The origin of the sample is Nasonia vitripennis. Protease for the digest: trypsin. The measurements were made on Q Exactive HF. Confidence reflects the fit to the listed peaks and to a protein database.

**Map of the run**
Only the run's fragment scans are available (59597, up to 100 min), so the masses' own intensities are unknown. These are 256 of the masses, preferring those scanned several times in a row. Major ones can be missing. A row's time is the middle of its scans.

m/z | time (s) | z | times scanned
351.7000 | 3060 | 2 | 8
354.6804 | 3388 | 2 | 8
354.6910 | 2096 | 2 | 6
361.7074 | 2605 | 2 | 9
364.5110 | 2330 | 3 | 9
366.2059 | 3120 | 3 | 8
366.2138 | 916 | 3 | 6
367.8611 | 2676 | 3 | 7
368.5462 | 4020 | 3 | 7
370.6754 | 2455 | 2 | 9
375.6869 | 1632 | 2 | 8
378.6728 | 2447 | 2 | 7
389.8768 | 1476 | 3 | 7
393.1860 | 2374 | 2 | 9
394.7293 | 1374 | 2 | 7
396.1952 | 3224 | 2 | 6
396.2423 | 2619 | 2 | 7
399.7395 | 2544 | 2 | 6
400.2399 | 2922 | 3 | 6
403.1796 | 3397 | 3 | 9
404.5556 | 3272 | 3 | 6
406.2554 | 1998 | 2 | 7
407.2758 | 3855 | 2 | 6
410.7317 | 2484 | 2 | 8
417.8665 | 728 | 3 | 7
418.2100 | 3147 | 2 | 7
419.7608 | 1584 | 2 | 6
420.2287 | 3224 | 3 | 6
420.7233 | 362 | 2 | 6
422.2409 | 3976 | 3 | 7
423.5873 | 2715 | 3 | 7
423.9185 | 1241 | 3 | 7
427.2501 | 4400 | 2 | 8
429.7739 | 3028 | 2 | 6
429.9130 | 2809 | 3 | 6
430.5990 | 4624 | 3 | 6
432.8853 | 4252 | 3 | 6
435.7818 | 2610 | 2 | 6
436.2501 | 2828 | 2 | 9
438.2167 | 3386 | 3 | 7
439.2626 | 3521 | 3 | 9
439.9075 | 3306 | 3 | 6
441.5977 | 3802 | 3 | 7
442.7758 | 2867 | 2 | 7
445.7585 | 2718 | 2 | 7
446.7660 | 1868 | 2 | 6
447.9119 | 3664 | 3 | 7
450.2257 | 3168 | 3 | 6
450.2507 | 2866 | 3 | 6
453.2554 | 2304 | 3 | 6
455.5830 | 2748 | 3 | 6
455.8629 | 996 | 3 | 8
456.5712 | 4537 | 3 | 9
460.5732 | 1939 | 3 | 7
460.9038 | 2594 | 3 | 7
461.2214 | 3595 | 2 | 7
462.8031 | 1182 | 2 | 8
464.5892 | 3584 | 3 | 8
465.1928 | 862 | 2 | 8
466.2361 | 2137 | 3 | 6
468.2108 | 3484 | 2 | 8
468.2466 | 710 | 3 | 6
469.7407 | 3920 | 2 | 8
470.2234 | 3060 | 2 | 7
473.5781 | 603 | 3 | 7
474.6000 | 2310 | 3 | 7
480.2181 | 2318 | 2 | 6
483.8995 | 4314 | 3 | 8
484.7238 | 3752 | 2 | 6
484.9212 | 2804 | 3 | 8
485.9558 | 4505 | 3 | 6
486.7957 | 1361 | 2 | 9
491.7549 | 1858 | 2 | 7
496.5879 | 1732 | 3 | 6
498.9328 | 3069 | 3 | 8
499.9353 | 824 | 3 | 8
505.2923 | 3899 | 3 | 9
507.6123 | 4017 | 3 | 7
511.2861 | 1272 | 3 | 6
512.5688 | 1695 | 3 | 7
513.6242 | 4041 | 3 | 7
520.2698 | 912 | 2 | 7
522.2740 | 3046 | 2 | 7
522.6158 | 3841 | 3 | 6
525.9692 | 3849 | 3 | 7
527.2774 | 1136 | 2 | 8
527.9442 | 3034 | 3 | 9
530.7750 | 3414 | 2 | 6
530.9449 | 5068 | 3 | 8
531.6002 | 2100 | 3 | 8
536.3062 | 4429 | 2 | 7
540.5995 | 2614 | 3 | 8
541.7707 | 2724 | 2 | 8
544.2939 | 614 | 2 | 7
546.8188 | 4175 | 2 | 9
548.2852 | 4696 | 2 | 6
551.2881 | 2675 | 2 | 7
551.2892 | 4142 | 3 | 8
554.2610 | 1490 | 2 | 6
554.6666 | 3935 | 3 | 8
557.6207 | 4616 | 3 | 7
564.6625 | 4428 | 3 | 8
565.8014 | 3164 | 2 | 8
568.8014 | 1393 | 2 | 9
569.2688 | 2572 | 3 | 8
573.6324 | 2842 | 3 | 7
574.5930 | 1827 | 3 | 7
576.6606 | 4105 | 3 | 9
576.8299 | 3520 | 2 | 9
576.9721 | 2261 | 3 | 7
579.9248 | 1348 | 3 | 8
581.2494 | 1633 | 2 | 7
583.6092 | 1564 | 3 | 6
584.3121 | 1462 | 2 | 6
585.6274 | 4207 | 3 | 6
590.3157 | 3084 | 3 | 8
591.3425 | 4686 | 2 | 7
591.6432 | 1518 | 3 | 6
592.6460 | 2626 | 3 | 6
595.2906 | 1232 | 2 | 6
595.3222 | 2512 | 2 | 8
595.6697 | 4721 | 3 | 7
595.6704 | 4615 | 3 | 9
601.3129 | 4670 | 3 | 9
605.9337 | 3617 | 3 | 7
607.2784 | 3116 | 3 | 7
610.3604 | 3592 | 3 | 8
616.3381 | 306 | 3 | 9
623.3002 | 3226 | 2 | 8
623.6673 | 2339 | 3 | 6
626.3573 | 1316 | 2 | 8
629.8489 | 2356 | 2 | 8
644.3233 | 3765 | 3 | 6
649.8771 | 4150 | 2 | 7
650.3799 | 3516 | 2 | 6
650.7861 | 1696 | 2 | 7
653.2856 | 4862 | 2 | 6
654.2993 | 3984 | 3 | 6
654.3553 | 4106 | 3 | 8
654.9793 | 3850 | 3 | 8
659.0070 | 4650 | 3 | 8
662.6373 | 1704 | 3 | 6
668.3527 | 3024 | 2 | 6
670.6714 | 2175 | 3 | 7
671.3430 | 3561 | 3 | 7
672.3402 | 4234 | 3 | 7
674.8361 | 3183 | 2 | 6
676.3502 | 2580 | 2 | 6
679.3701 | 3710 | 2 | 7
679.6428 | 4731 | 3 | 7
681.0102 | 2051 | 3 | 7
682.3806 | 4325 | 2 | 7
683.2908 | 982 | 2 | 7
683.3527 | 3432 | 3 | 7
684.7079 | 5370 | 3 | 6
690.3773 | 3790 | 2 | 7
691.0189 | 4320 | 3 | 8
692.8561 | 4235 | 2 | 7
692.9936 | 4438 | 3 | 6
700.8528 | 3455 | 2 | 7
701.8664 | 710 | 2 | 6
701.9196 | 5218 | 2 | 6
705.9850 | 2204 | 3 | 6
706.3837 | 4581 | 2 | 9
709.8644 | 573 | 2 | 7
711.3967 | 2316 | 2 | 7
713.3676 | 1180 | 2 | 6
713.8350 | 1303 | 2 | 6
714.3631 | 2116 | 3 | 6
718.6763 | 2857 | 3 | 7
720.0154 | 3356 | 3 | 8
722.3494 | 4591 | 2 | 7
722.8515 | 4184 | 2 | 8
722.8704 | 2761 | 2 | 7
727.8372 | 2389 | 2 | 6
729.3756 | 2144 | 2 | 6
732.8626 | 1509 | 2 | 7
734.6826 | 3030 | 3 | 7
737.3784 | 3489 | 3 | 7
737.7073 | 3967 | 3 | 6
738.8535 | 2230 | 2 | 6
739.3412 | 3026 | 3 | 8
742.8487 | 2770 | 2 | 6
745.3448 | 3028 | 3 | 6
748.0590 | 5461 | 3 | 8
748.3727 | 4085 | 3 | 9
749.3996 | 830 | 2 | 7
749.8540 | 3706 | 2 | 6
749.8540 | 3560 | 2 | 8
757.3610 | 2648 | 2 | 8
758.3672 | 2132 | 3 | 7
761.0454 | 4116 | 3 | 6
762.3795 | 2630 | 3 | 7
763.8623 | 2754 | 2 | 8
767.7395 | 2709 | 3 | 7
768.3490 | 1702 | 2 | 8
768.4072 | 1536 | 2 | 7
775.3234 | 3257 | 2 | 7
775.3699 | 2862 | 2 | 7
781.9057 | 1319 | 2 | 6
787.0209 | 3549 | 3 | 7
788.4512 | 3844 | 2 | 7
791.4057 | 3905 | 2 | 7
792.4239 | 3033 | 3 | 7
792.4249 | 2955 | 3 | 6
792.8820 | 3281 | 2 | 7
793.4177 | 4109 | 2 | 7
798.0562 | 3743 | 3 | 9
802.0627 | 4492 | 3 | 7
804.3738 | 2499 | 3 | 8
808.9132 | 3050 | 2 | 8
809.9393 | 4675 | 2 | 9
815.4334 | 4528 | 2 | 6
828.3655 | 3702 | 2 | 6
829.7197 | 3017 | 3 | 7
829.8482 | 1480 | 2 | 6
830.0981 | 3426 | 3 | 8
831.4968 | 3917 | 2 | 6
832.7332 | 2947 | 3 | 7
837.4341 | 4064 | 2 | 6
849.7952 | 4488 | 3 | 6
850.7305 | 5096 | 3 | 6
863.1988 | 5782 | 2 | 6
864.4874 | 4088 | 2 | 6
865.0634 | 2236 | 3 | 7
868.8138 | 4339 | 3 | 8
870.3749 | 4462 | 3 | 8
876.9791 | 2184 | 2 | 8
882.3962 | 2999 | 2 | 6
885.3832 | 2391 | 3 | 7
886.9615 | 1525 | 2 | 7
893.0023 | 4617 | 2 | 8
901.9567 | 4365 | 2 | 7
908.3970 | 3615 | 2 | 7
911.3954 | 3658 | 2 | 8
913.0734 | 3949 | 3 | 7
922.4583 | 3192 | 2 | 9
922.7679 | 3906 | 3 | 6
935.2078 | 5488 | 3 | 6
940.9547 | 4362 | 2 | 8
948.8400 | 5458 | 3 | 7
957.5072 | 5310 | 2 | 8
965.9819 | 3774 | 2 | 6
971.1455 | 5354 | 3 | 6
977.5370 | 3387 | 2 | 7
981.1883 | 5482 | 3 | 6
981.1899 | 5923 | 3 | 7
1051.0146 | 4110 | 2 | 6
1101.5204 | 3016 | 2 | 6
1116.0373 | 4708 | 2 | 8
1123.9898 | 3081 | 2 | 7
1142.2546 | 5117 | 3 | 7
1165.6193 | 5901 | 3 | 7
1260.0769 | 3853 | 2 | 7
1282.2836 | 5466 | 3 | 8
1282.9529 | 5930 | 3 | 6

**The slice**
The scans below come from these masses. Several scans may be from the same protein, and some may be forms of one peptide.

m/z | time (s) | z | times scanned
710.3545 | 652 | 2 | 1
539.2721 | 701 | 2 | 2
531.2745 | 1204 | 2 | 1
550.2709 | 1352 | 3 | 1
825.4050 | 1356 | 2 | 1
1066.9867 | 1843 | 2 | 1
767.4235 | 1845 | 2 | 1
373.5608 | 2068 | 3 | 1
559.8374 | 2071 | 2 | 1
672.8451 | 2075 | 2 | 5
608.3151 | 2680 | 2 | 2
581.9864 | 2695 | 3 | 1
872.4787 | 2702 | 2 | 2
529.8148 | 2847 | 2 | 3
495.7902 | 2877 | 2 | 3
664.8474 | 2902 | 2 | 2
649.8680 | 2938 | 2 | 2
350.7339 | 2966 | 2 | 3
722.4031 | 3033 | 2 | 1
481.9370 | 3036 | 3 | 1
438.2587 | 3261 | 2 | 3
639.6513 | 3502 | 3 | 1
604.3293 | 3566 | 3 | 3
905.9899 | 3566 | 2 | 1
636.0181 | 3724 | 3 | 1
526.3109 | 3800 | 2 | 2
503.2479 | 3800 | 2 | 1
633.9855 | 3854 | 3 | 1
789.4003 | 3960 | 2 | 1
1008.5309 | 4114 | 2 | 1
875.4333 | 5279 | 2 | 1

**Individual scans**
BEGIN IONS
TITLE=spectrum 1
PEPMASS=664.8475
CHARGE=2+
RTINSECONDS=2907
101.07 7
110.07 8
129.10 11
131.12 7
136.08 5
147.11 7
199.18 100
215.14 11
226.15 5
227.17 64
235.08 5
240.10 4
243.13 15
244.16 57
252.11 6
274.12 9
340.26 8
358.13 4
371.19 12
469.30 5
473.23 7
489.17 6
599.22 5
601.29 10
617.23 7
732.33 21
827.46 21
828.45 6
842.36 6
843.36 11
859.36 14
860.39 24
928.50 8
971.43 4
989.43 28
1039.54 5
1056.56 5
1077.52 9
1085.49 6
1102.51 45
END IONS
Possible identities:
1. LILEQMQNDPK 99%
Annotated peaks: 101.07 [Imm-Q], 129.10 [y1-18], 147.11 [y1], 199.18 [a2], 215.14 [int(LE-28)], 226.15 [y2-18], 227.17 [b2], 243.13 [int(LE)], 244.16 [y2], 340.26 [b3], 358.13 [int(QND)], 371.19 [int(LEQ)], 469.30 [b4], 473.23 [y4], 489.17 [int(MQND)], 601.29 [y5], 732.33 [y6], 843.36 [y7-17], 860.39 [y7], 971.43 [y8-18], 989.43 [y8], 1085.49 [y9-17], 1102.51 [y9]

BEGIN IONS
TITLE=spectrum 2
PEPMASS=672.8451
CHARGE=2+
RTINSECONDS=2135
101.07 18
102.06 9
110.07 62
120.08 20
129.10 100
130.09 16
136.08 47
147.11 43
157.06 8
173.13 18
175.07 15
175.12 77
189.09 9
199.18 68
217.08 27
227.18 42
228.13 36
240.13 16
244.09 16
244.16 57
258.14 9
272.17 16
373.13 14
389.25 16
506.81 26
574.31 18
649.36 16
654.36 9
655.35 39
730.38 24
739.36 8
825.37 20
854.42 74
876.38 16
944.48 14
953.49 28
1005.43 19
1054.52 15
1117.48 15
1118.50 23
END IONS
Against scan 1, this peptide measures about 16.00 Da heavier. Recurring here: that scan's b2, y1 and y2. Shifted by that mass: scan 1's y7 to 876.38, y8 to 1005.43, y9 to 1118.50.
Possible identities:
1. LILEQM(+15.99)QNDPK 99%
Annotated peaks: 101.07 [Imm-Q], 102.06 [Imm-E], 129.10 [y1-18], 130.09 [y1-17], 147.11 [y1], 199.18 [a2], 227.18 [b2], 244.16 [y2], 876.38 [y7], 1005.43 [y8], 1054.52 [y9-64], 1118.50 [y9]

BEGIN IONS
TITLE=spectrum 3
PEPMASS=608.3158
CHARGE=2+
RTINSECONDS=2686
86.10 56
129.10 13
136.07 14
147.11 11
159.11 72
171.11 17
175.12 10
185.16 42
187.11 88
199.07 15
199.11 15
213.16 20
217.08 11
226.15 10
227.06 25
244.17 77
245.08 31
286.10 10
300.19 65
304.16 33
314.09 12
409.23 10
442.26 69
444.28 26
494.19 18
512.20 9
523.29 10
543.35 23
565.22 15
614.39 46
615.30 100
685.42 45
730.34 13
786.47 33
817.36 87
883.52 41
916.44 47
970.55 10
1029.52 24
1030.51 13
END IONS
Possible identities:
1. SVLVSDPVDER 99%
Annotated peaks: 86.10 [Imm-L/I], 159.11 [a2], 175.12 [y1], 185.16 [int(VL-28)], 187.11 [b2], 213.16 [int(VL)], 300.19 [b3], 304.16 [y2], 615.30 [y5], 730.34 [y6], 817.36 [y7], 916.44 [y8], 1029.52 [y9]
Likely co-fragmented peptide: EDSPTAAVSLPK, charge 2, m/z 607.82; its peaks: 147.11 [y1], 244.17 [y2], 245.08 [b2], 444.28 [y4], 543.35 [y5], 614.39 [y6], 685.42 [y7], 786.47 [y8], 883.52 [y9]

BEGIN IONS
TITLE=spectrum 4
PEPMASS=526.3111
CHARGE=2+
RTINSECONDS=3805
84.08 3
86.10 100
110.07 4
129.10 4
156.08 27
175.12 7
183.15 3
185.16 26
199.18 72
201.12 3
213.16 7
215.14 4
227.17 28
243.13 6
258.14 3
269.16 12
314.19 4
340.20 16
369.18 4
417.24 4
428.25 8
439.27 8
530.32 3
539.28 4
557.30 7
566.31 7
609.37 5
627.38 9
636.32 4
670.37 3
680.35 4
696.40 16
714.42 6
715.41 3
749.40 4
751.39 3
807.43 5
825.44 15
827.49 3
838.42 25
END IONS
Possible identities:
1. LLESGLVAIH 99%
Annotated peaks: 86.10 [Imm-L/I], 110.07 [Imm-H], 156.08 [y1], 185.16 [int(LV-28)], 199.18 [a2], 213.16 [int(LV)], 215.14 [int(LE-28)], 227.17 [b2], 243.13 [int(LE)], 258.14 [int(SGL)], 269.16 [y2], 340.20 [y3], 439.27 [y4], 609.37 [y6], 696.40 [y7], 807.43 [y8-18], 825.44 [y8]
Likely co-fragmented peptide: KFNM(+15.99)VIISPILER, charge 3, m/z 525.97; its peaks: 175.12 [y1], 417.24 [y3], 530.32 [y4], 627.38 [y5], 636.32 [b5], 714.42 [y6], 749.40 [b6]

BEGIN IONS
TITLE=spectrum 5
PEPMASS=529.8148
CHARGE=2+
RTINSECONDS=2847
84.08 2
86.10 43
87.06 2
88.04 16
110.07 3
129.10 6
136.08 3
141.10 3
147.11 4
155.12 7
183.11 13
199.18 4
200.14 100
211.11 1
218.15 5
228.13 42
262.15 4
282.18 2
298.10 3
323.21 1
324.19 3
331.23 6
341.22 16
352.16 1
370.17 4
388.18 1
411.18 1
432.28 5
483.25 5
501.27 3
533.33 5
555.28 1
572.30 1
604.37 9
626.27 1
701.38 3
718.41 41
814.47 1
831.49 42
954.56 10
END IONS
Possible identities:
1. NLINATTLAK 99%
Annotated peaks: 84.08 [Imm-K-17], 86.10 [Imm-L/I], 87.06 [a1], 129.10 [y1-18], 147.11 [y1], 200.14 [a2], 211.11 [b2-17], 218.15 [y2], 228.13 [b2], 323.21 [b3-18], 324.19 [b3-17], 331.23 [y3], 341.22 [b3], 388.18 [int(NATT)], 432.28 [y4], 533.33 [y5], 604.37 [y6], 701.38 [y7-17], 718.41 [y7], 814.47 [y8-17], 831.49 [y8]

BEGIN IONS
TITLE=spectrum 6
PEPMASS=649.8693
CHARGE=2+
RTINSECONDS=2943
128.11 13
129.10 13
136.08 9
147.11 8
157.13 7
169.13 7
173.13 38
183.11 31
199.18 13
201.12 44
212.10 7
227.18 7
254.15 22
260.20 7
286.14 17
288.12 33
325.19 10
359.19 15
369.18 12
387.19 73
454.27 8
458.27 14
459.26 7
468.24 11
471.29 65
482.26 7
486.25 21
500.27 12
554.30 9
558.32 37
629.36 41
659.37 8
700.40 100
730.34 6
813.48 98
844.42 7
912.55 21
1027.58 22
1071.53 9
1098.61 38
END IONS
Possible identities:
1. VTADVIAASPNLK 99%
Annotated peaks: 129.10 [y1-18], 147.11 [y1], 173.13 [a2], 183.11 [b2-18], 201.12 [b2], 212.10 [int(PN)], 254.15 [b3-18], 260.20 [y2], 286.14 [int(ADV)], 288.12 [int(TAD)], 325.19 [int(PNL)], 359.19 [a4], 369.18 [b4-18], 387.19 [b4], 454.27 [y4-17], 468.24 [b5-18], 471.29 [y4], 486.25 [b5], 558.32 [y5], 629.36 [y6], 700.40 [y7], 813.48 [y8], 912.55 [y9], 1027.58 [y10], 1098.61 [y11]

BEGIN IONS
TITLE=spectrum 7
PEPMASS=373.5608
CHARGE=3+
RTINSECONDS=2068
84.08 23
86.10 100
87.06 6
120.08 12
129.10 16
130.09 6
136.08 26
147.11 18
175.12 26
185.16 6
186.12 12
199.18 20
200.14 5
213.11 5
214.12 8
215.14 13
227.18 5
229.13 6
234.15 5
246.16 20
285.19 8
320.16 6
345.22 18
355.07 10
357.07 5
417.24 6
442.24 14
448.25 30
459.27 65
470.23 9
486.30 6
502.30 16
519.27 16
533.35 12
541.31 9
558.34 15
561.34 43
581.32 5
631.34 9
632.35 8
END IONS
Possible identities:
1. KGVYIVNVAR 99%
Annotated peaks: 84.08 [Imm-K-17], 86.10 [Imm-L/I], 87.06 [Imm-N], 136.08 [Imm-Y], 175.12 [y1], 186.12 [b2], 214.12 [int(VN)], 229.13 [y2-17], 246.16 [y2], 285.19 [b3], 320.16 [int(GVY)], 345.22 [y3], 442.24 [y4-17], 448.25 [b4], 459.27 [y4], 541.31 [y5-17], 558.34 [y5], 561.34 [b5]

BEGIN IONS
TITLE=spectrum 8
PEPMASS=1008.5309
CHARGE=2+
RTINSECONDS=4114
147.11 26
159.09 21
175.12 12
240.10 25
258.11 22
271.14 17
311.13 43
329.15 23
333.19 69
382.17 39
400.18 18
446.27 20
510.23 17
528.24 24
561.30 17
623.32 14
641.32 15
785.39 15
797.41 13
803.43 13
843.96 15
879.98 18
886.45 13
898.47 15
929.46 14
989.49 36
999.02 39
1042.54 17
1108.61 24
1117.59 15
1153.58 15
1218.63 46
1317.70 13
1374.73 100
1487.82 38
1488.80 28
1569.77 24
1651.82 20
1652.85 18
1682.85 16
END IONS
Possible identities:
1. EQAAQIGVTKGELEDIWK picked at isotope +1 99%
Annotated peaks: 147.11 [y1], 159.09 [Imm-W], 240.10 [b2-18], 258.11 [b2], 271.14 [int(QAA)], 311.13 [b3-18], 329.15 [b3], 333.19 [y2], 382.17 [b4-18], 400.18 [b4], 446.27 [y3], 510.23 [b5-18], 528.24 [b5], 561.30 [y4], 623.32 [b6-18], 641.32 [b6], 785.39 [b15^2], 797.41 [b8], 803.43 [y6], 843.96 [y15^2], 898.47 [b9], 989.49 [y8], 999.02 [prec-18^2], 1117.59 [y9], 1218.63 [y10], 1317.70 [y11], 1374.73 [y12], 1487.82 [y13], 1569.77 [b15], 1682.85 [b16]

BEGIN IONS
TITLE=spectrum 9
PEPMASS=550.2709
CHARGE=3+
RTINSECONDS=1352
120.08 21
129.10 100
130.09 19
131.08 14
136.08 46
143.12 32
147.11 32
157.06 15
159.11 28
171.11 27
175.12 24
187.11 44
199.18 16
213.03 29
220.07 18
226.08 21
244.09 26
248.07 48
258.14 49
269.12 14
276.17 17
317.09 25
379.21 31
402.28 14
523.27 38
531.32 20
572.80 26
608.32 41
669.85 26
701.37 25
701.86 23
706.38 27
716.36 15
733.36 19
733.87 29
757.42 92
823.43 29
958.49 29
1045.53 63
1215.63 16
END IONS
Possible identities:
1. SC(+57.02)SVAVSSNPEEVRK 99%
Annotated peaks: 129.10 [y1-18], 130.09 [y1-17], 143.12 [int(VA-28)], 147.11 [y1], 159.11 [int(SV-28)], 171.11 [int(VA)], 187.11 [int(SV)], 220.07 [a2], 248.07 [b2], 258.14 [int(SVA)], 317.09 [b3-18], 379.21 [y6^2], 402.28 [y3], 523.27 [y9^2], 531.32 [y4], 572.80 [y10^2], 608.32 [y11^2], 701.37 [y13^2], 757.42 [y6], 958.49 [y8], 1045.53 [y9], 1215.63 [y11]

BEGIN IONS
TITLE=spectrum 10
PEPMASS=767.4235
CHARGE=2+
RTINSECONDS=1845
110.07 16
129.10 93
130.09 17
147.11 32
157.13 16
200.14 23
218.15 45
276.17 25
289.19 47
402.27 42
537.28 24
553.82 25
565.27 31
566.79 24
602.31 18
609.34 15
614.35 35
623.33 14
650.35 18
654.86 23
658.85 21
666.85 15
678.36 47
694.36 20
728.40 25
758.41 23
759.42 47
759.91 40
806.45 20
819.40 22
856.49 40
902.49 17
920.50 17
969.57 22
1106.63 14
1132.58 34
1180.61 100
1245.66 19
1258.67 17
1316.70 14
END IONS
Possible identities:
1. ALQDHLKNPDIAAK 99%
Annotated peaks: 110.07 [Imm-H], 129.10 [y1-18], 130.09 [y1-17], 147.11 [y1], 157.13 [a2], 200.14 [y2-18], 218.15 [y2], 289.19 [y3], 402.27 [y4], 537.28 [a5], 553.82 [y10^2], 565.27 [b5], 566.79 [b10^2], 614.35 [y6], 623.33 [b11^2], 658.85 [b12^2], 666.85 [y12-17^2], 678.36 [b6], 694.36 [b13^2], 728.40 [y7], 758.41 [prec-18^2], 806.45 [b7], 856.49 [y8], 902.49 [b8-18], 920.50 [b8], 969.57 [y9], 1106.63 [y10], 1132.58 [b10], 1245.66 [b11], 1316.70 [b12]

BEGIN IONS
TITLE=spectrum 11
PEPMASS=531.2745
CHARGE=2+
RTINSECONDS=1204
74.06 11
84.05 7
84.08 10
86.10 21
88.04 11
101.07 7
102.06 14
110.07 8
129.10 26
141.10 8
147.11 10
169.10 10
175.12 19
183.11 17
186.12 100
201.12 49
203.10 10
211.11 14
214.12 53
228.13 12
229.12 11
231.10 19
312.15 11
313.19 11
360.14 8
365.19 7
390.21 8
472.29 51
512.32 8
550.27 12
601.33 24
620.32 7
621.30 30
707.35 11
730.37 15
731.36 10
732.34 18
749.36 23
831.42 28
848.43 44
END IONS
Possible identities:
1. NVVQAGQSMK 99%
Annotated peaks: 84.05 [Imm-Q-17], 84.08 [Imm-K-17], 101.07 [Imm-Q], 129.10 [y1-18], 147.11 [y1], 186.12 [a2], 214.12 [b2], 228.13 [int(VQ)], 313.19 [b3], 365.19 [y3], 550.27 [y5], 621.30 [y6], 732.34 [y7-17], 749.36 [y7], 848.43 [y8]
Likely co-fragmented peptide: EVTEEPVTR, charge 2, m/z 530.27; its peaks: 175.12 [y1], 229.12 [b2], 472.29 [y4], 601.33 [y5], 730.37 [y6], 831.42 [y7]

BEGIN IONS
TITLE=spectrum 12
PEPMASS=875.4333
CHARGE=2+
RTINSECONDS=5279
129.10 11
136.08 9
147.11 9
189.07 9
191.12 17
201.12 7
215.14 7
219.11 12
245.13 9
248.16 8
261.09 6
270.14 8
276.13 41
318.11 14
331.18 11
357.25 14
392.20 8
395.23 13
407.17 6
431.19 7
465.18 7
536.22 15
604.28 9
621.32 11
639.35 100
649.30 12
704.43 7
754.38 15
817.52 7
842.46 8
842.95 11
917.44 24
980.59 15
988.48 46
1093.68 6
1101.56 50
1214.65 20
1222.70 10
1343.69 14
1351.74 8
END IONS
Possible identities:
1. AFGMEIIAYDPFFTK 99%
Annotated peaks: 129.10 [y1-18], 136.08 [Imm-Y], 147.11 [y1], 189.07 [int(GM)], 191.12 [a2], 219.11 [b2], 245.13 [int(PF)], 248.16 [y2], 261.09 [int(ME)], 276.13 [b3], 318.11 [int(GME)], 392.20 [int(PFF)], 395.23 [y3], 407.17 [b4], 431.19 [int(GMEI)], 465.18 [int(FGME)], 536.22 [b5], 639.35 [y5], 649.30 [b6], 754.38 [y6], 917.44 [y7], 988.48 [y8], 1101.56 [y9], 1214.65 [y10], 1343.69 [y11]

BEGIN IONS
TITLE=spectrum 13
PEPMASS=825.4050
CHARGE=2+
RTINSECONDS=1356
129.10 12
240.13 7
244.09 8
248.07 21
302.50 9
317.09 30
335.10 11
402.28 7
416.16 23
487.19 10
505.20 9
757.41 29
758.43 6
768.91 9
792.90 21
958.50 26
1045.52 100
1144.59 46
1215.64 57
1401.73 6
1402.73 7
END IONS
Possible identities:
1. SC(+57.02)SVAVSSNPEEVRK picked at isotope +1 99%
Annotated peaks: 129.10 [y1-18], 248.07 [b2], 317.09 [b3-18], 335.10 [b3], 402.28 [y3], 416.16 [b4-18], 487.19 [b5-18], 505.20 [b5], 757.41 [y6], 958.50 [y8], 1045.52 [y9], 1144.59 [y10], 1215.64 [y11], 1401.73 [y13], 1402.73 [y13 13C]

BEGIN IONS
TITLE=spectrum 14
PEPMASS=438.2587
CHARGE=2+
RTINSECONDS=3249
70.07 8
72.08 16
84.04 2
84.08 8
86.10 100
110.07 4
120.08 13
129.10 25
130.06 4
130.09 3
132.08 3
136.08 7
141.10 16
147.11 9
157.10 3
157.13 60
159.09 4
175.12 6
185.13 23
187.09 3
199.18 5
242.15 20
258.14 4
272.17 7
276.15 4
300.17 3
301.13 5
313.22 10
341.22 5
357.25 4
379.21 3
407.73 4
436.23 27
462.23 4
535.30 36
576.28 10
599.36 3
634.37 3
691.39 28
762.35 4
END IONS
Possible identities:
1. ALGVVGFGR 99%
Annotated peaks: 72.08 [Imm-V], 86.10 [Imm-L/I], 120.08 [Imm-F], 129.10 [int(GV-28)], 157.10 [int(GV)], 157.13 [a2], 175.12 [y1], 185.13 [b2], 242.15 [b3], 313.22 [a4], 341.22 [b4], 379.21 [y3], 436.23 [y4], 535.30 [y5], 634.37 [y6], 691.39 [y7]

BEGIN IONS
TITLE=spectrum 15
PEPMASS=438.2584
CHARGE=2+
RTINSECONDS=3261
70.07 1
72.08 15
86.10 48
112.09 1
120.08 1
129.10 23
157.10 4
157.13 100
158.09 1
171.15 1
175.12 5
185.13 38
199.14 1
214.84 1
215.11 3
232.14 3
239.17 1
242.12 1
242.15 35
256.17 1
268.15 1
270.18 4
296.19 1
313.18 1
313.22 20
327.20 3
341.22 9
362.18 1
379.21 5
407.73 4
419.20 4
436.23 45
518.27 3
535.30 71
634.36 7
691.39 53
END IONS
The same precursor as scan 14 and at about the same time. Shared peaks include that scan's b3, b4, y1, y3, y4, y5, y6 and y7.
Possible identities:
1. ALGVVGFGR 99%
Annotated peaks: 72.08 [Imm-V], 86.10 [Imm-L/I], 112.09 [Imm-R-17], 120.08 [Imm-F], 129.10 [int(GV-28)], 157.10 [int(GV)], 157.13 [a2], 158.09 [y1-17], 171.15 [int(VV-28)], 175.12 [y1], 185.13 [b2], 199.14 [int(VV)], 215.11 [y2-17], 232.14 [y2], 242.15 [b3], 256.17 [int(GVV)], 268.15 [y5^2], 270.18 [int(LGV)], 313.18 [int(GVVG)], 313.22 [a4], 341.22 [b4], 362.18 [y3-17], 379.21 [y3], 419.20 [y4-17], 436.23 [y4], 518.27 [y5-17], 535.30 [y5], 634.36 [y6], 691.39 [y7]

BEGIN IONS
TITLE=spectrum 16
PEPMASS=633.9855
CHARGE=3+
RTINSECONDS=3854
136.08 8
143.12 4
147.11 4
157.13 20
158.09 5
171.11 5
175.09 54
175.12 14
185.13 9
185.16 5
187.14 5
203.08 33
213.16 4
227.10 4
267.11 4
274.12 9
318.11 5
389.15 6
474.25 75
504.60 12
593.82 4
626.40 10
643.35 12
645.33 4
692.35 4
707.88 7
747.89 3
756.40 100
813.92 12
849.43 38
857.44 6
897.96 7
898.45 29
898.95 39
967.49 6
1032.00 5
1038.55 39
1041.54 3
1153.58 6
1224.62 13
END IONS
Possible identities:
1. AMADPEVQSILRDPAMR 99%
Annotated peaks: 158.09 [y1-17], 175.09 [a2], 175.12 [y1], 203.08 [b2], 227.10 [int(PE)], 274.12 [b3], 318.11 [int(MAD)], 389.15 [b4], 474.25 [y4], 593.82 [y10^2], 643.35 [y11^2], 707.88 [y12^2], 747.89 [y13-17^2], 756.40 [y13^2], 813.92 [y14^2], 849.43 [y15^2], 1041.54 [y9-17]

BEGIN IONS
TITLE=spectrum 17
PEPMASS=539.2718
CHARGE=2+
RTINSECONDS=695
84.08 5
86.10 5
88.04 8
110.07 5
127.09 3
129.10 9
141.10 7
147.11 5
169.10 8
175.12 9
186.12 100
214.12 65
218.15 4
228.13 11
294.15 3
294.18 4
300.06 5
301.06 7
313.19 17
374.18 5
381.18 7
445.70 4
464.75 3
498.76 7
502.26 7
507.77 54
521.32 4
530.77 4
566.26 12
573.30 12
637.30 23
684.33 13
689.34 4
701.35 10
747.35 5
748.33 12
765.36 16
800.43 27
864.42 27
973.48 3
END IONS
Against scan 11, the neutral mass is about 15.99 Da heavier. Recurring here: scan 11's b2, b3 and y1. Moved by the same mass: scan 11's y3 to 381.18, y5 to 566.26, y6 to 637.30, y7 to 765.36, y8 to 864.42.
Possible identities:
1. NVVQAGQSM(+15.99)K 99%
Annotated peaks: 84.08 [Imm-K-17], 129.10 [y1-18], 147.11 [y1], 186.12 [a2], 214.12 [b2], 228.13 [int(VQ)], 294.15 [y2], 313.19 [b3], 374.18 [y7-18^2], 381.18 [y3], 502.26 [y5-64], 566.26 [y5], 573.30 [y6-64], 637.30 [y6], 701.35 [y7-64], 747.35 [y7-18], 748.33 [y7-17], 765.36 [y7], 800.43 [y8-64], 864.42 [y8]

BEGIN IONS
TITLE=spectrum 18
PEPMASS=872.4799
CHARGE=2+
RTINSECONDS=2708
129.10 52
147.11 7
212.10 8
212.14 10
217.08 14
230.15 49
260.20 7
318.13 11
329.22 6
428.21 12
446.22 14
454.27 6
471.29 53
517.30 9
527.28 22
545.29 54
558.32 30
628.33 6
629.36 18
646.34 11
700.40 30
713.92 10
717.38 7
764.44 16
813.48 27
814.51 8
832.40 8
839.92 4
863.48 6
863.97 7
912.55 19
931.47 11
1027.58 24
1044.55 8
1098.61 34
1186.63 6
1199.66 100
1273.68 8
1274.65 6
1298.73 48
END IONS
Compared with scan 6, this peptide measures about 445.22 Da heavier. Recurring here: scan 6's y4, y5, y6, y7, y8, y9, y10 and y11. Shifted by that mass: that scan's b2 to 646.34 (b6 here), b4 to 832.40 (b8 here), b5 to 931.47 (b9 here).
Possible identities:
1. SETKVTADVIAASPNLK 99%
Annotated peaks: 129.10 [y1-18], 147.11 [y1], 212.10 [int(PN)], 212.14 [int(TK-18)], 217.08 [b2], 230.15 [int(TK)], 260.20 [y2], 318.13 [b3], 329.22 [int(TKV)], 428.21 [b4-18], 446.22 [b4], 454.27 [y4-17], 471.29 [y4], 517.30 [a5], 527.28 [b5-18], 545.29 [b5], 558.32 [y5], 628.33 [b6-18], 629.36 [y6], 646.34 [b6], 700.40 [y7], 713.92 [y14^2], 717.38 [b7], 764.44 [y15^2], 813.48 [y8], 832.40 [b8], 912.55 [y9], 931.47 [b9], 1027.58 [y10], 1044.55 [b10], 1098.61 [y11], 1186.63 [b12], 1199.66 [y12], 1298.73 [y13]

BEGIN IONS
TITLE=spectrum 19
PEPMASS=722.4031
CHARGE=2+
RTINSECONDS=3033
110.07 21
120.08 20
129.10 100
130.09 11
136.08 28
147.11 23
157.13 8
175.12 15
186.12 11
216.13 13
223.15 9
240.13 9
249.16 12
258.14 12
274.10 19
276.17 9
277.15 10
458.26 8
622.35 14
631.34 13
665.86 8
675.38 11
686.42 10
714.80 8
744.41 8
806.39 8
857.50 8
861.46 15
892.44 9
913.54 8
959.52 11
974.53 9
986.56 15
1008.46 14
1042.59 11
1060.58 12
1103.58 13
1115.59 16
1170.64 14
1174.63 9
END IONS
Possible identities:
1. LSKEELINELQK 99%
Annotated peaks: 129.10 [y1-18], 130.09 [y1-17], 147.11 [y1], 258.14 [y2-17], 458.26 [b4], 622.35 [y10^2], 631.34 [y5], 665.86 [y11^2], 744.41 [y6], 857.50 [y7], 986.56 [y8], 1115.59 [y9]

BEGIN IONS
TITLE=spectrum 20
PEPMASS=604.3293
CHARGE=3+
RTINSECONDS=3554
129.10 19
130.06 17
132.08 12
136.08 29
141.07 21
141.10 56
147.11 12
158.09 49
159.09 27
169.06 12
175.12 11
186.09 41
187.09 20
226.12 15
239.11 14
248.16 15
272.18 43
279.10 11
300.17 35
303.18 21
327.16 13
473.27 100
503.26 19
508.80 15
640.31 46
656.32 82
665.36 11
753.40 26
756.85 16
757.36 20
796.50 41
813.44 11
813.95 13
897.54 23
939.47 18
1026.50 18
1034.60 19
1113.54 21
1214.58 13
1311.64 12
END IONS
Possible identities:
1. NADYITVHTPLIPQTK 90%
Annotated peaks: 129.10 [y1-18], 136.08 [Imm-Y], 147.11 [y1], 158.09 [a2], 169.06 [b2-17], 186.09 [b2], 248.16 [y2], 327.16 [int(PQT)], 473.27 [y4], 508.80 [y9-18^2], 796.50 [y7], 813.44 [y14^2], 813.95 [y14^2 13C], 897.54 [y8], 1034.60 [y9]
Likely co-fragmented peptide: LWSNPTSSWIHAEQR, charge 3, m/z 604.63; its peaks: 175.12 [y1], 300.17 [b2], 303.18 [y2], 503.26 [y4], 640.31 [y5], 753.40 [y6], 939.47 [y7], 1113.54 [y9], 1214.58 [y10], 1311.64 [y11]

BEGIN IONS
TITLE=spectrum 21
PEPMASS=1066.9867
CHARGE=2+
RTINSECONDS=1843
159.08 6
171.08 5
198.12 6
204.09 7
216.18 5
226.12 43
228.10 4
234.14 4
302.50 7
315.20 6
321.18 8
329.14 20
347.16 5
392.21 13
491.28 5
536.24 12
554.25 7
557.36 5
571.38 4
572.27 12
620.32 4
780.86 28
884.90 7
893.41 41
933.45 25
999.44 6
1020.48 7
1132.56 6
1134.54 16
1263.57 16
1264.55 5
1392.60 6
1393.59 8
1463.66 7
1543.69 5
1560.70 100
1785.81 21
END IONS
Possible identities:
1. SASTPQPAEENSPESEVASSK picked at isotope +1 99%
Annotated peaks: 159.08 [b2], 198.12 [int(PQ-28)], 226.12 [int(PQ)], 228.10 [b3-18], 234.14 [y2], 321.18 [y3], 329.14 [b4-18], 347.16 [b4], 392.21 [y4], 491.28 [y5], 554.25 [b6-18], 572.27 [b6], 620.32 [y6], 780.86 [y15^2], 884.90 [y17-17^2], 893.41 [y17^2], 933.45 [y9], 1020.48 [y10], 1134.54 [y11], 1263.57 [y12], 1392.60 [y13], 1463.66 [y14], 1543.69 [y15-17], 1560.70 [y15], 1785.81 [y17]

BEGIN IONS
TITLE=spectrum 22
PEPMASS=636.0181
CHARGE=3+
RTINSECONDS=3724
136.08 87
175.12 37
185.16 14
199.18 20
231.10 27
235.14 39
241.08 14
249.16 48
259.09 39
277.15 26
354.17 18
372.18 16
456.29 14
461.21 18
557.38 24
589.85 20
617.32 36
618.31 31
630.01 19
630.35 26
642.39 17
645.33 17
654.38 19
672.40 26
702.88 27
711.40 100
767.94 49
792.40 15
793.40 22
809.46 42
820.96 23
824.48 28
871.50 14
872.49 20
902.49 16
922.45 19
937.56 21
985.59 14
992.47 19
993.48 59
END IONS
Possible identities:
1. EELINELQKHDGLIVR 99%
Annotated peaks: 175.12 [y1], 231.10 [a2], 241.08 [b2-18], 259.09 [b2], 354.17 [b3-18], 372.18 [b3], 557.38 [y5], 589.85 [y10^2], 630.01 [prec-18^3], 630.35 [prec-17^3], 654.38 [y11^2], 672.40 [y6], 702.88 [y12-17^2], 711.40 [y12^2], 767.94 [y13^2], 809.46 [y7], 824.48 [y14^2], 937.56 [y8]

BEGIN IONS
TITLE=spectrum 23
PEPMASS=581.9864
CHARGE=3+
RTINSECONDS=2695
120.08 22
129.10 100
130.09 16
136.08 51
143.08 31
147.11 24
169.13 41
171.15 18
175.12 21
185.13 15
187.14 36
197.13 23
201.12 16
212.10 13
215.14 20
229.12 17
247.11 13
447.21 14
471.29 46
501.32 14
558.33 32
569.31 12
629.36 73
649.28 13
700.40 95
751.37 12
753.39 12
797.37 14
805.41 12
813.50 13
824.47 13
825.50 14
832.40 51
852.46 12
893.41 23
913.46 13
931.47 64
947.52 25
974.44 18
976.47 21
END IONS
Same neutral mass as scan 18, at another charge and at about the same time. The peaks in common include that scan's b8, b9, y1, y4, y5, y6 and y7.
Possible identities:
1. SETKVTADVIAASPNLK 90%
Annotated peaks: 129.10 [y1-18], 130.09 [y1-17], 147.11 [y1], 471.29 [y4], 558.33 [y5], 629.36 [y6], 700.40 [y7], 832.40 [b8], 913.46 [b9-18], 931.47 [b9]

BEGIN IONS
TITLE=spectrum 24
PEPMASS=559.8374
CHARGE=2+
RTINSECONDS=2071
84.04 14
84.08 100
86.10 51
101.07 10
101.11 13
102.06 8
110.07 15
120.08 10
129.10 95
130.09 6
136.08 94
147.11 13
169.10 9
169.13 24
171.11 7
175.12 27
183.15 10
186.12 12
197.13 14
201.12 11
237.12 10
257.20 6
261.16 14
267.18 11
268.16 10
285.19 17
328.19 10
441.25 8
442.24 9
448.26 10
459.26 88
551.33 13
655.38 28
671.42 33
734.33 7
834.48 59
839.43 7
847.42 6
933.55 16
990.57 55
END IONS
The same neutral mass as scan 7, in a different charge state and at about the same time. Shared peaks include scan 7's b2, b3, b4 and y1.
Possible identities:
1. KGVYIVNVAR 99%
Annotated peaks: 84.08 [Imm-K-17], 86.10 [Imm-L/I], 101.11 [a1], 136.08 [Imm-Y], 169.10 [b2-17], 171.11 [int(VA)], 175.12 [y1], 186.12 [b2], 257.20 [a3], 267.18 [b3-18], 268.16 [b3-17], 285.19 [b3], 328.19 [y3-17], 442.24 [y4-17], 448.26 [b4], 551.33 [prec-17^2], 671.42 [y6], 834.48 [y7], 933.55 [y8], 990.57 [y9]

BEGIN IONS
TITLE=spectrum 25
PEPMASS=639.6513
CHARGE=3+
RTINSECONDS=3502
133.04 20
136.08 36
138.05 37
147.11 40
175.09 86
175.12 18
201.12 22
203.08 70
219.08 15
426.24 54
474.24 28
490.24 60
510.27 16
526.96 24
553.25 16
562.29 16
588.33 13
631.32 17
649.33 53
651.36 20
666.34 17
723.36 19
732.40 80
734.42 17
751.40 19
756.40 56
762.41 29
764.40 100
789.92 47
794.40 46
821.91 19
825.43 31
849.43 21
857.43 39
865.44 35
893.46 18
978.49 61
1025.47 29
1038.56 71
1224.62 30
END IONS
Possible identities:
1. AMADPEVQSILRDPAM(+15.99)R picked at isotope +1 90%
Annotated peaks: 175.09 [a2], 175.12 [y1], 203.08 [b2], 426.24 [y4-64], 490.24 [y4], 651.36 [y11^2], 732.40 [y13-64^2], 764.40 [y13^2], 821.91 [y14^2], 825.43 [y15-64^2], 857.43 [y15^2]

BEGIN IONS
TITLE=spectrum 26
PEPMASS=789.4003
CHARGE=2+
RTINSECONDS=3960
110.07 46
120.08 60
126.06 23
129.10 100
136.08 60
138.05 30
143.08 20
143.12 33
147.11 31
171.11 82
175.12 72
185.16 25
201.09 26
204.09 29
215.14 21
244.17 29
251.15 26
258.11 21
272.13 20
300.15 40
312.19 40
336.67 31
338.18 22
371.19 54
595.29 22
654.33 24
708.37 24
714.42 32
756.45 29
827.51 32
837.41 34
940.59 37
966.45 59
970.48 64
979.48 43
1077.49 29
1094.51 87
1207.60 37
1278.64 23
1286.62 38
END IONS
Possible identities:
1. VAEAIQEELEQYR 90%
Annotated peaks: 136.08 [Imm-Y], 143.12 [a2], 171.11 [b2], 175.12 [y1], 201.09 [int(AE)], 258.11 [int(QE)], 272.13 [int(AEA)], 300.15 [b3], 338.18 [y2], 371.19 [b4], 595.29 [y4], 708.37 [y5], 837.41 [y6], 966.45 [y7], 1077.49 [y8-17], 1094.51 [y8], 1207.60 [y9], 1278.64 [y10]

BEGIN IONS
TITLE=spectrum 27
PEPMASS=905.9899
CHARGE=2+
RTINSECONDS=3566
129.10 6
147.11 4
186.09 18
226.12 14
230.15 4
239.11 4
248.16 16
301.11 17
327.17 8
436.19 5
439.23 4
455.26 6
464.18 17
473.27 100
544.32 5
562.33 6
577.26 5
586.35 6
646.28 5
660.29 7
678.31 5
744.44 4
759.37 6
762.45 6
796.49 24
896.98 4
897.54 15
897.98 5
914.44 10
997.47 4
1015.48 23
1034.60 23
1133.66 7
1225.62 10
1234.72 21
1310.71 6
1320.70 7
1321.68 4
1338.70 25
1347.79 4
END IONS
The same neutral mass as scan 20, in a different charge state and at about the same time. Shared peaks include scan 20's b2, y1, y2, y4, y7, y8 and y9.
Possible identities:
1. NADYITVHTPLIPQTK 99%
Annotated peaks: 129.10 [y1-18], 147.11 [y1], 186.09 [b2], 226.12 [int(PQ)], 230.15 [y2-18], 239.11 [int(HT)], 248.16 [y2], 301.11 [b3], 327.17 [int(PQT)], 436.19 [a4], 439.23 [int(TVHT)], 455.26 [y4-18], 464.18 [b4], 473.27 [y4], 577.26 [b5], 586.35 [y5], 660.29 [b6-18], 678.31 [b6], 759.37 [b7-18], 796.49 [y7], 896.98 [prec-18^2], 897.54 [y8], 914.44 [b8], 997.47 [b9-18], 1015.48 [b9], 1034.60 [y9], 1133.66 [y10], 1225.62 [b11], 1234.72 [y11], 1310.71 [a12], 1320.70 [b12-18], 1321.68 [b12-17], 1338.70 [b12], 1347.79 [y12]

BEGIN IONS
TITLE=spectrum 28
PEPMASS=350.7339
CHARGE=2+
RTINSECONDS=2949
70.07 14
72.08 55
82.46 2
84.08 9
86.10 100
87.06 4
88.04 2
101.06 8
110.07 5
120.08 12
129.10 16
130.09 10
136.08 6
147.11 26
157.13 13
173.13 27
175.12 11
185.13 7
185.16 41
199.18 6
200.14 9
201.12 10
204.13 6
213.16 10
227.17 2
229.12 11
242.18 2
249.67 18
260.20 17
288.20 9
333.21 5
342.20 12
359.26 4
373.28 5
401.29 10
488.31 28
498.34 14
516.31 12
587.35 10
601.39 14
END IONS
Possible identities: no reliable match

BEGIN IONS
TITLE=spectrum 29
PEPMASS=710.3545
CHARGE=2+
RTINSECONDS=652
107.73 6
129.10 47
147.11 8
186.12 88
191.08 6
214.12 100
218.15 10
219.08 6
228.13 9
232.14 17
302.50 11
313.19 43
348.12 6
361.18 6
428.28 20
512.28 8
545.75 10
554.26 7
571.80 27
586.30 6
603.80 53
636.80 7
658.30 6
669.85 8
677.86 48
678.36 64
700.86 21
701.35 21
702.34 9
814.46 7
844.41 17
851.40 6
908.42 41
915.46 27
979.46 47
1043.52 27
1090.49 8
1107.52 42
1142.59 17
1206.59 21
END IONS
Against scan 17, the neutral mass is about 342.17 Da heavier. Shared peaks include that scan's b2 and b3. Shifted by that mass: that scan's y5 to 908.42 (y8 here), y6 to 979.46 (y9 here), y7 to 1107.52 (y10 here), y8 to 1206.59 (y11 here).
Possible identities:
1. NVVQAGQSM(+15.99)KEGR 99%
Annotated peaks: 186.12 [a2], 214.12 [b2], 228.13 [int(VQ)], 232.14 [y2], 313.19 [b3], 361.18 [y3], 512.28 [b5], 545.75 [y10-17^2], 554.26 [y10^2], 571.80 [y11-64^2], 603.80 [y11^2], 701.35 [prec-18^2], 851.40 [y7], 908.42 [y8], 915.46 [y9-64], 979.46 [y9], 1043.52 [y10-64], 1090.49 [y10-17], 1107.52 [y10], 1142.59 [y11-64], 1206.59 [y11]

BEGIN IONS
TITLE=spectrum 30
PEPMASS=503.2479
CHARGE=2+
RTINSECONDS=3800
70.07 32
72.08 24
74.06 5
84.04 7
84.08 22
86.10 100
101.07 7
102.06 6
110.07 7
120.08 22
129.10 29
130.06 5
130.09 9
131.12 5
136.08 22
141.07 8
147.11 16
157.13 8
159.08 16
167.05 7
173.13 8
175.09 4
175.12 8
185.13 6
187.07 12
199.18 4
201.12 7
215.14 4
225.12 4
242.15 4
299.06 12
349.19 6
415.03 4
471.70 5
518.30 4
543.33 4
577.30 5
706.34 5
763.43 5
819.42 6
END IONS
Possible identities:
1. GELEDIW(+15.99)K 90%
Annotated peaks: 84.04 [Imm-E-18], 84.08 [Imm-K-17], 86.10 [Imm-L/I], 102.06 [Imm-E], 129.10 [y1-18], 130.09 [y1-17], 147.11 [y1], 159.08 [a2], 187.07 [b2], 349.19 [y2], 577.30 [y4], 706.34 [y5], 819.42 [y6]

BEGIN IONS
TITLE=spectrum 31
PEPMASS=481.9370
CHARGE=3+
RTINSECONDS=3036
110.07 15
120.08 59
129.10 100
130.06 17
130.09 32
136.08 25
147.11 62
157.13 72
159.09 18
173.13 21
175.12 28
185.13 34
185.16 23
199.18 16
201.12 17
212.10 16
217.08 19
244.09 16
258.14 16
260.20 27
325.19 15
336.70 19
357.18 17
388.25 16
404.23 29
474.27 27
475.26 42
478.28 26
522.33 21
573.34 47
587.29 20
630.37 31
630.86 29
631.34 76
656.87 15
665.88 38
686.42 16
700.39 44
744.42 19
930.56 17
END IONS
Same neutral mass as scan 19, at another charge and at about the same time. Recurring here: scan 19's y1, y5 and y6.
Possible identities:
1. LSKEELINELQK 90%
Annotated peaks: 129.10 [y1-18], 130.09 [y1-17], 147.11 [y1], 173.13 [a2], 201.12 [b2], 258.14 [y2-17], 357.18 [int(INE)], 388.25 [y3], 631.34 [y5], 700.39 [b6], 744.42 [y6]

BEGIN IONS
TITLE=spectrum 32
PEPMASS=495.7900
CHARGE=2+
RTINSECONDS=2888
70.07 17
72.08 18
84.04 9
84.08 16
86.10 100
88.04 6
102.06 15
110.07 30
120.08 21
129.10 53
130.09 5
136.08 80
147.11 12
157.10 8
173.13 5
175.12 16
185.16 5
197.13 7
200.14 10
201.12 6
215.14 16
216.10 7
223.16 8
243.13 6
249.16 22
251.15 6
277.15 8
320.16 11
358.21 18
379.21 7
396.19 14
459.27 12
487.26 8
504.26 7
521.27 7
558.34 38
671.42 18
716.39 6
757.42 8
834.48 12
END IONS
Compared with scan 24, this peptide measures about 128.09 Da lighter. Recurring here: scan 24's y1, y6 and y7. Moved by the same mass: that scan's b3 to 157.10 (b2 here), b4 to 320.16 (b3 here).
Possible identities:
1. GVYIVNVAR 99%
Annotated peaks: 72.08 [Imm-V], 86.10 [Imm-L/I], 129.10 [a2], 136.08 [Imm-Y], 157.10 [b2], 175.12 [y1], 249.16 [int(YI-28)], 277.15 [int(YI)], 320.16 [b3], 459.27 [y4], 558.34 [y5], 671.42 [y6], 834.48 [y7]

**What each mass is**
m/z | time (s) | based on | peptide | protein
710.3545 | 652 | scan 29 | NVVQAGQSM(+15.99)KEGR | D-3-phosphoglycerate dehydrogenase (A0A7M7G255)
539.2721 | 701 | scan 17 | NVVQAGQSM(+15.99)K | D-3-phosphoglycerate dehydrogenase (A0A7M7G255)
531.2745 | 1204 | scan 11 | NVVQAGQSMK | D-3-phosphoglycerate dehydrogenase (A0A7M7G255)
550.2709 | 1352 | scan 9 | SC(+57.02)SVAVSSNPEEVRK | Stress-induced-phosphoprotein 1 (A0A7M7G5E0)
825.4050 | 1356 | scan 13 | SC(+57.02)SVAVSSNPEEVRK picked at isotope +1 | Stress-induced-phosphoprotein 1 (A0A7M7G5E0)
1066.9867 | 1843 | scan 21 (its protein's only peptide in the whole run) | SASTPQPAEENSPESEVASSK picked at isotope +1 | Uncharacterized protein (A0A7M7GB64) (rests on one peptide)
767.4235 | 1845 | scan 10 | ALQDHLKNPDIAAK | Stress-induced-phosphoprotein 1 (A0A7M7G5E0)
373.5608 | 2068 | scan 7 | KGVYIVNVAR | D-3-phosphoglycerate dehydrogenase (A0A7M7G255)
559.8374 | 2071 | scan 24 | KGVYIVNVAR | D-3-phosphoglycerate dehydrogenase (A0A7M7G255)
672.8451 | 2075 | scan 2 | LILEQM(+15.99)QNDPK | Stress-induced-phosphoprotein 1 (A0A7M7G5E0)
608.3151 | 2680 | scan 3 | SVLVSDPVDER | D-3-phosphoglycerate dehydrogenase (A0A7M7G255)
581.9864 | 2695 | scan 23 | SETKVTADVIAASPNLK | D-3-phosphoglycerate dehydrogenase (A0A7M7G255)
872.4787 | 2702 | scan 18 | SETKVTADVIAASPNLK | D-3-phosphoglycerate dehydrogenase (A0A7M7G255)
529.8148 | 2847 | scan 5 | NLINATTLAK | D-3-phosphoglycerate dehydrogenase (A0A7M7G255)
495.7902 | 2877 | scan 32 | GVYIVNVAR | D-3-phosphoglycerate dehydrogenase (A0A7M7G255)
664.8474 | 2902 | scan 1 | LILEQMQNDPK | Stress-induced-phosphoprotein 1 (A0A7M7G5E0)
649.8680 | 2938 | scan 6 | VTADVIAASPNLK | D-3-phosphoglycerate dehydrogenase (A0A7M7G255)
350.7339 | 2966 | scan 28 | no label | -
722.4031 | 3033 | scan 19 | LSKEELINELQK | D-3-phosphoglycerate dehydrogenase (A0A7M7G255)
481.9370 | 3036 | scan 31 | LSKEELINELQK | D-3-phosphoglycerate dehydrogenase (A0A7M7G255)
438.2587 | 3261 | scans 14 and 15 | ALGVVGFGR | D-3-phosphoglycerate dehydrogenase (A0A7M7G255)
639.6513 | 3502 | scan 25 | AMADPEVQSILRDPAM(+15.99)R picked at isotope +1 | Stress-induced-phosphoprotein 1 (A0A7M7G5E0)
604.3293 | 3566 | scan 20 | NADYITVHTPLIPQTK | D-3-phosphoglycerate dehydrogenase (A0A7M7G255)
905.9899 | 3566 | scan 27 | NADYITVHTPLIPQTK | D-3-phosphoglycerate dehydrogenase (A0A7M7G255)
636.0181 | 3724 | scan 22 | EELINELQKHDGLIVR | D-3-phosphoglycerate dehydrogenase (A0A7M7G255)
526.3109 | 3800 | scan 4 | LLESGLVAIH | Stress-induced-phosphoprotein 1 (A0A7M7G5E0)
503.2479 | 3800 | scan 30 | GELEDIW(+15.99)K | D-3-phosphoglycerate dehydrogenase (A0A7M7G255)
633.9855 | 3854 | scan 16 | AMADPEVQSILRDPAMR | Stress-induced-phosphoprotein 1 (A0A7M7G5E0)
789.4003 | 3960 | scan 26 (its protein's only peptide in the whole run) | VAEAIQEELEQYR | Protein sly1 homolog (A0A7M7PYG7) (rests on one peptide)
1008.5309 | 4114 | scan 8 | EQAAQIGVTKGELEDIWK picked at isotope +1 | D-3-phosphoglycerate dehydrogenase (A0A7M7G255)
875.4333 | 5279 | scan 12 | AFGMEIIAYDPFFTK | D-3-phosphoglycerate dehydrogenase (A0A7M7G255)

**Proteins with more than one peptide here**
- Scans 1, 2, 4, 9, 10, 13, 16 and 25: 5 peptides of Stress-induced-phosphoprotein 1 (100119701, A0A7M7G5E0). These scans cover residues 479-493, 495-536 and 540-549 of its 549 residues.
- Scans 3, 5, 6, 7, 8, 11, 12, 14, 15, 17, 18, 19, 20, 22, 23, 24, 27, 29, 30, 31 and 32: 15 peptides of D-3-phosphoglycerate dehydrogenase (100116297, A0A7M7G255). These scans cover residues 7-17, 35-70, 119-131, 146-154, 165-223 and 226-235 of its 511 residues.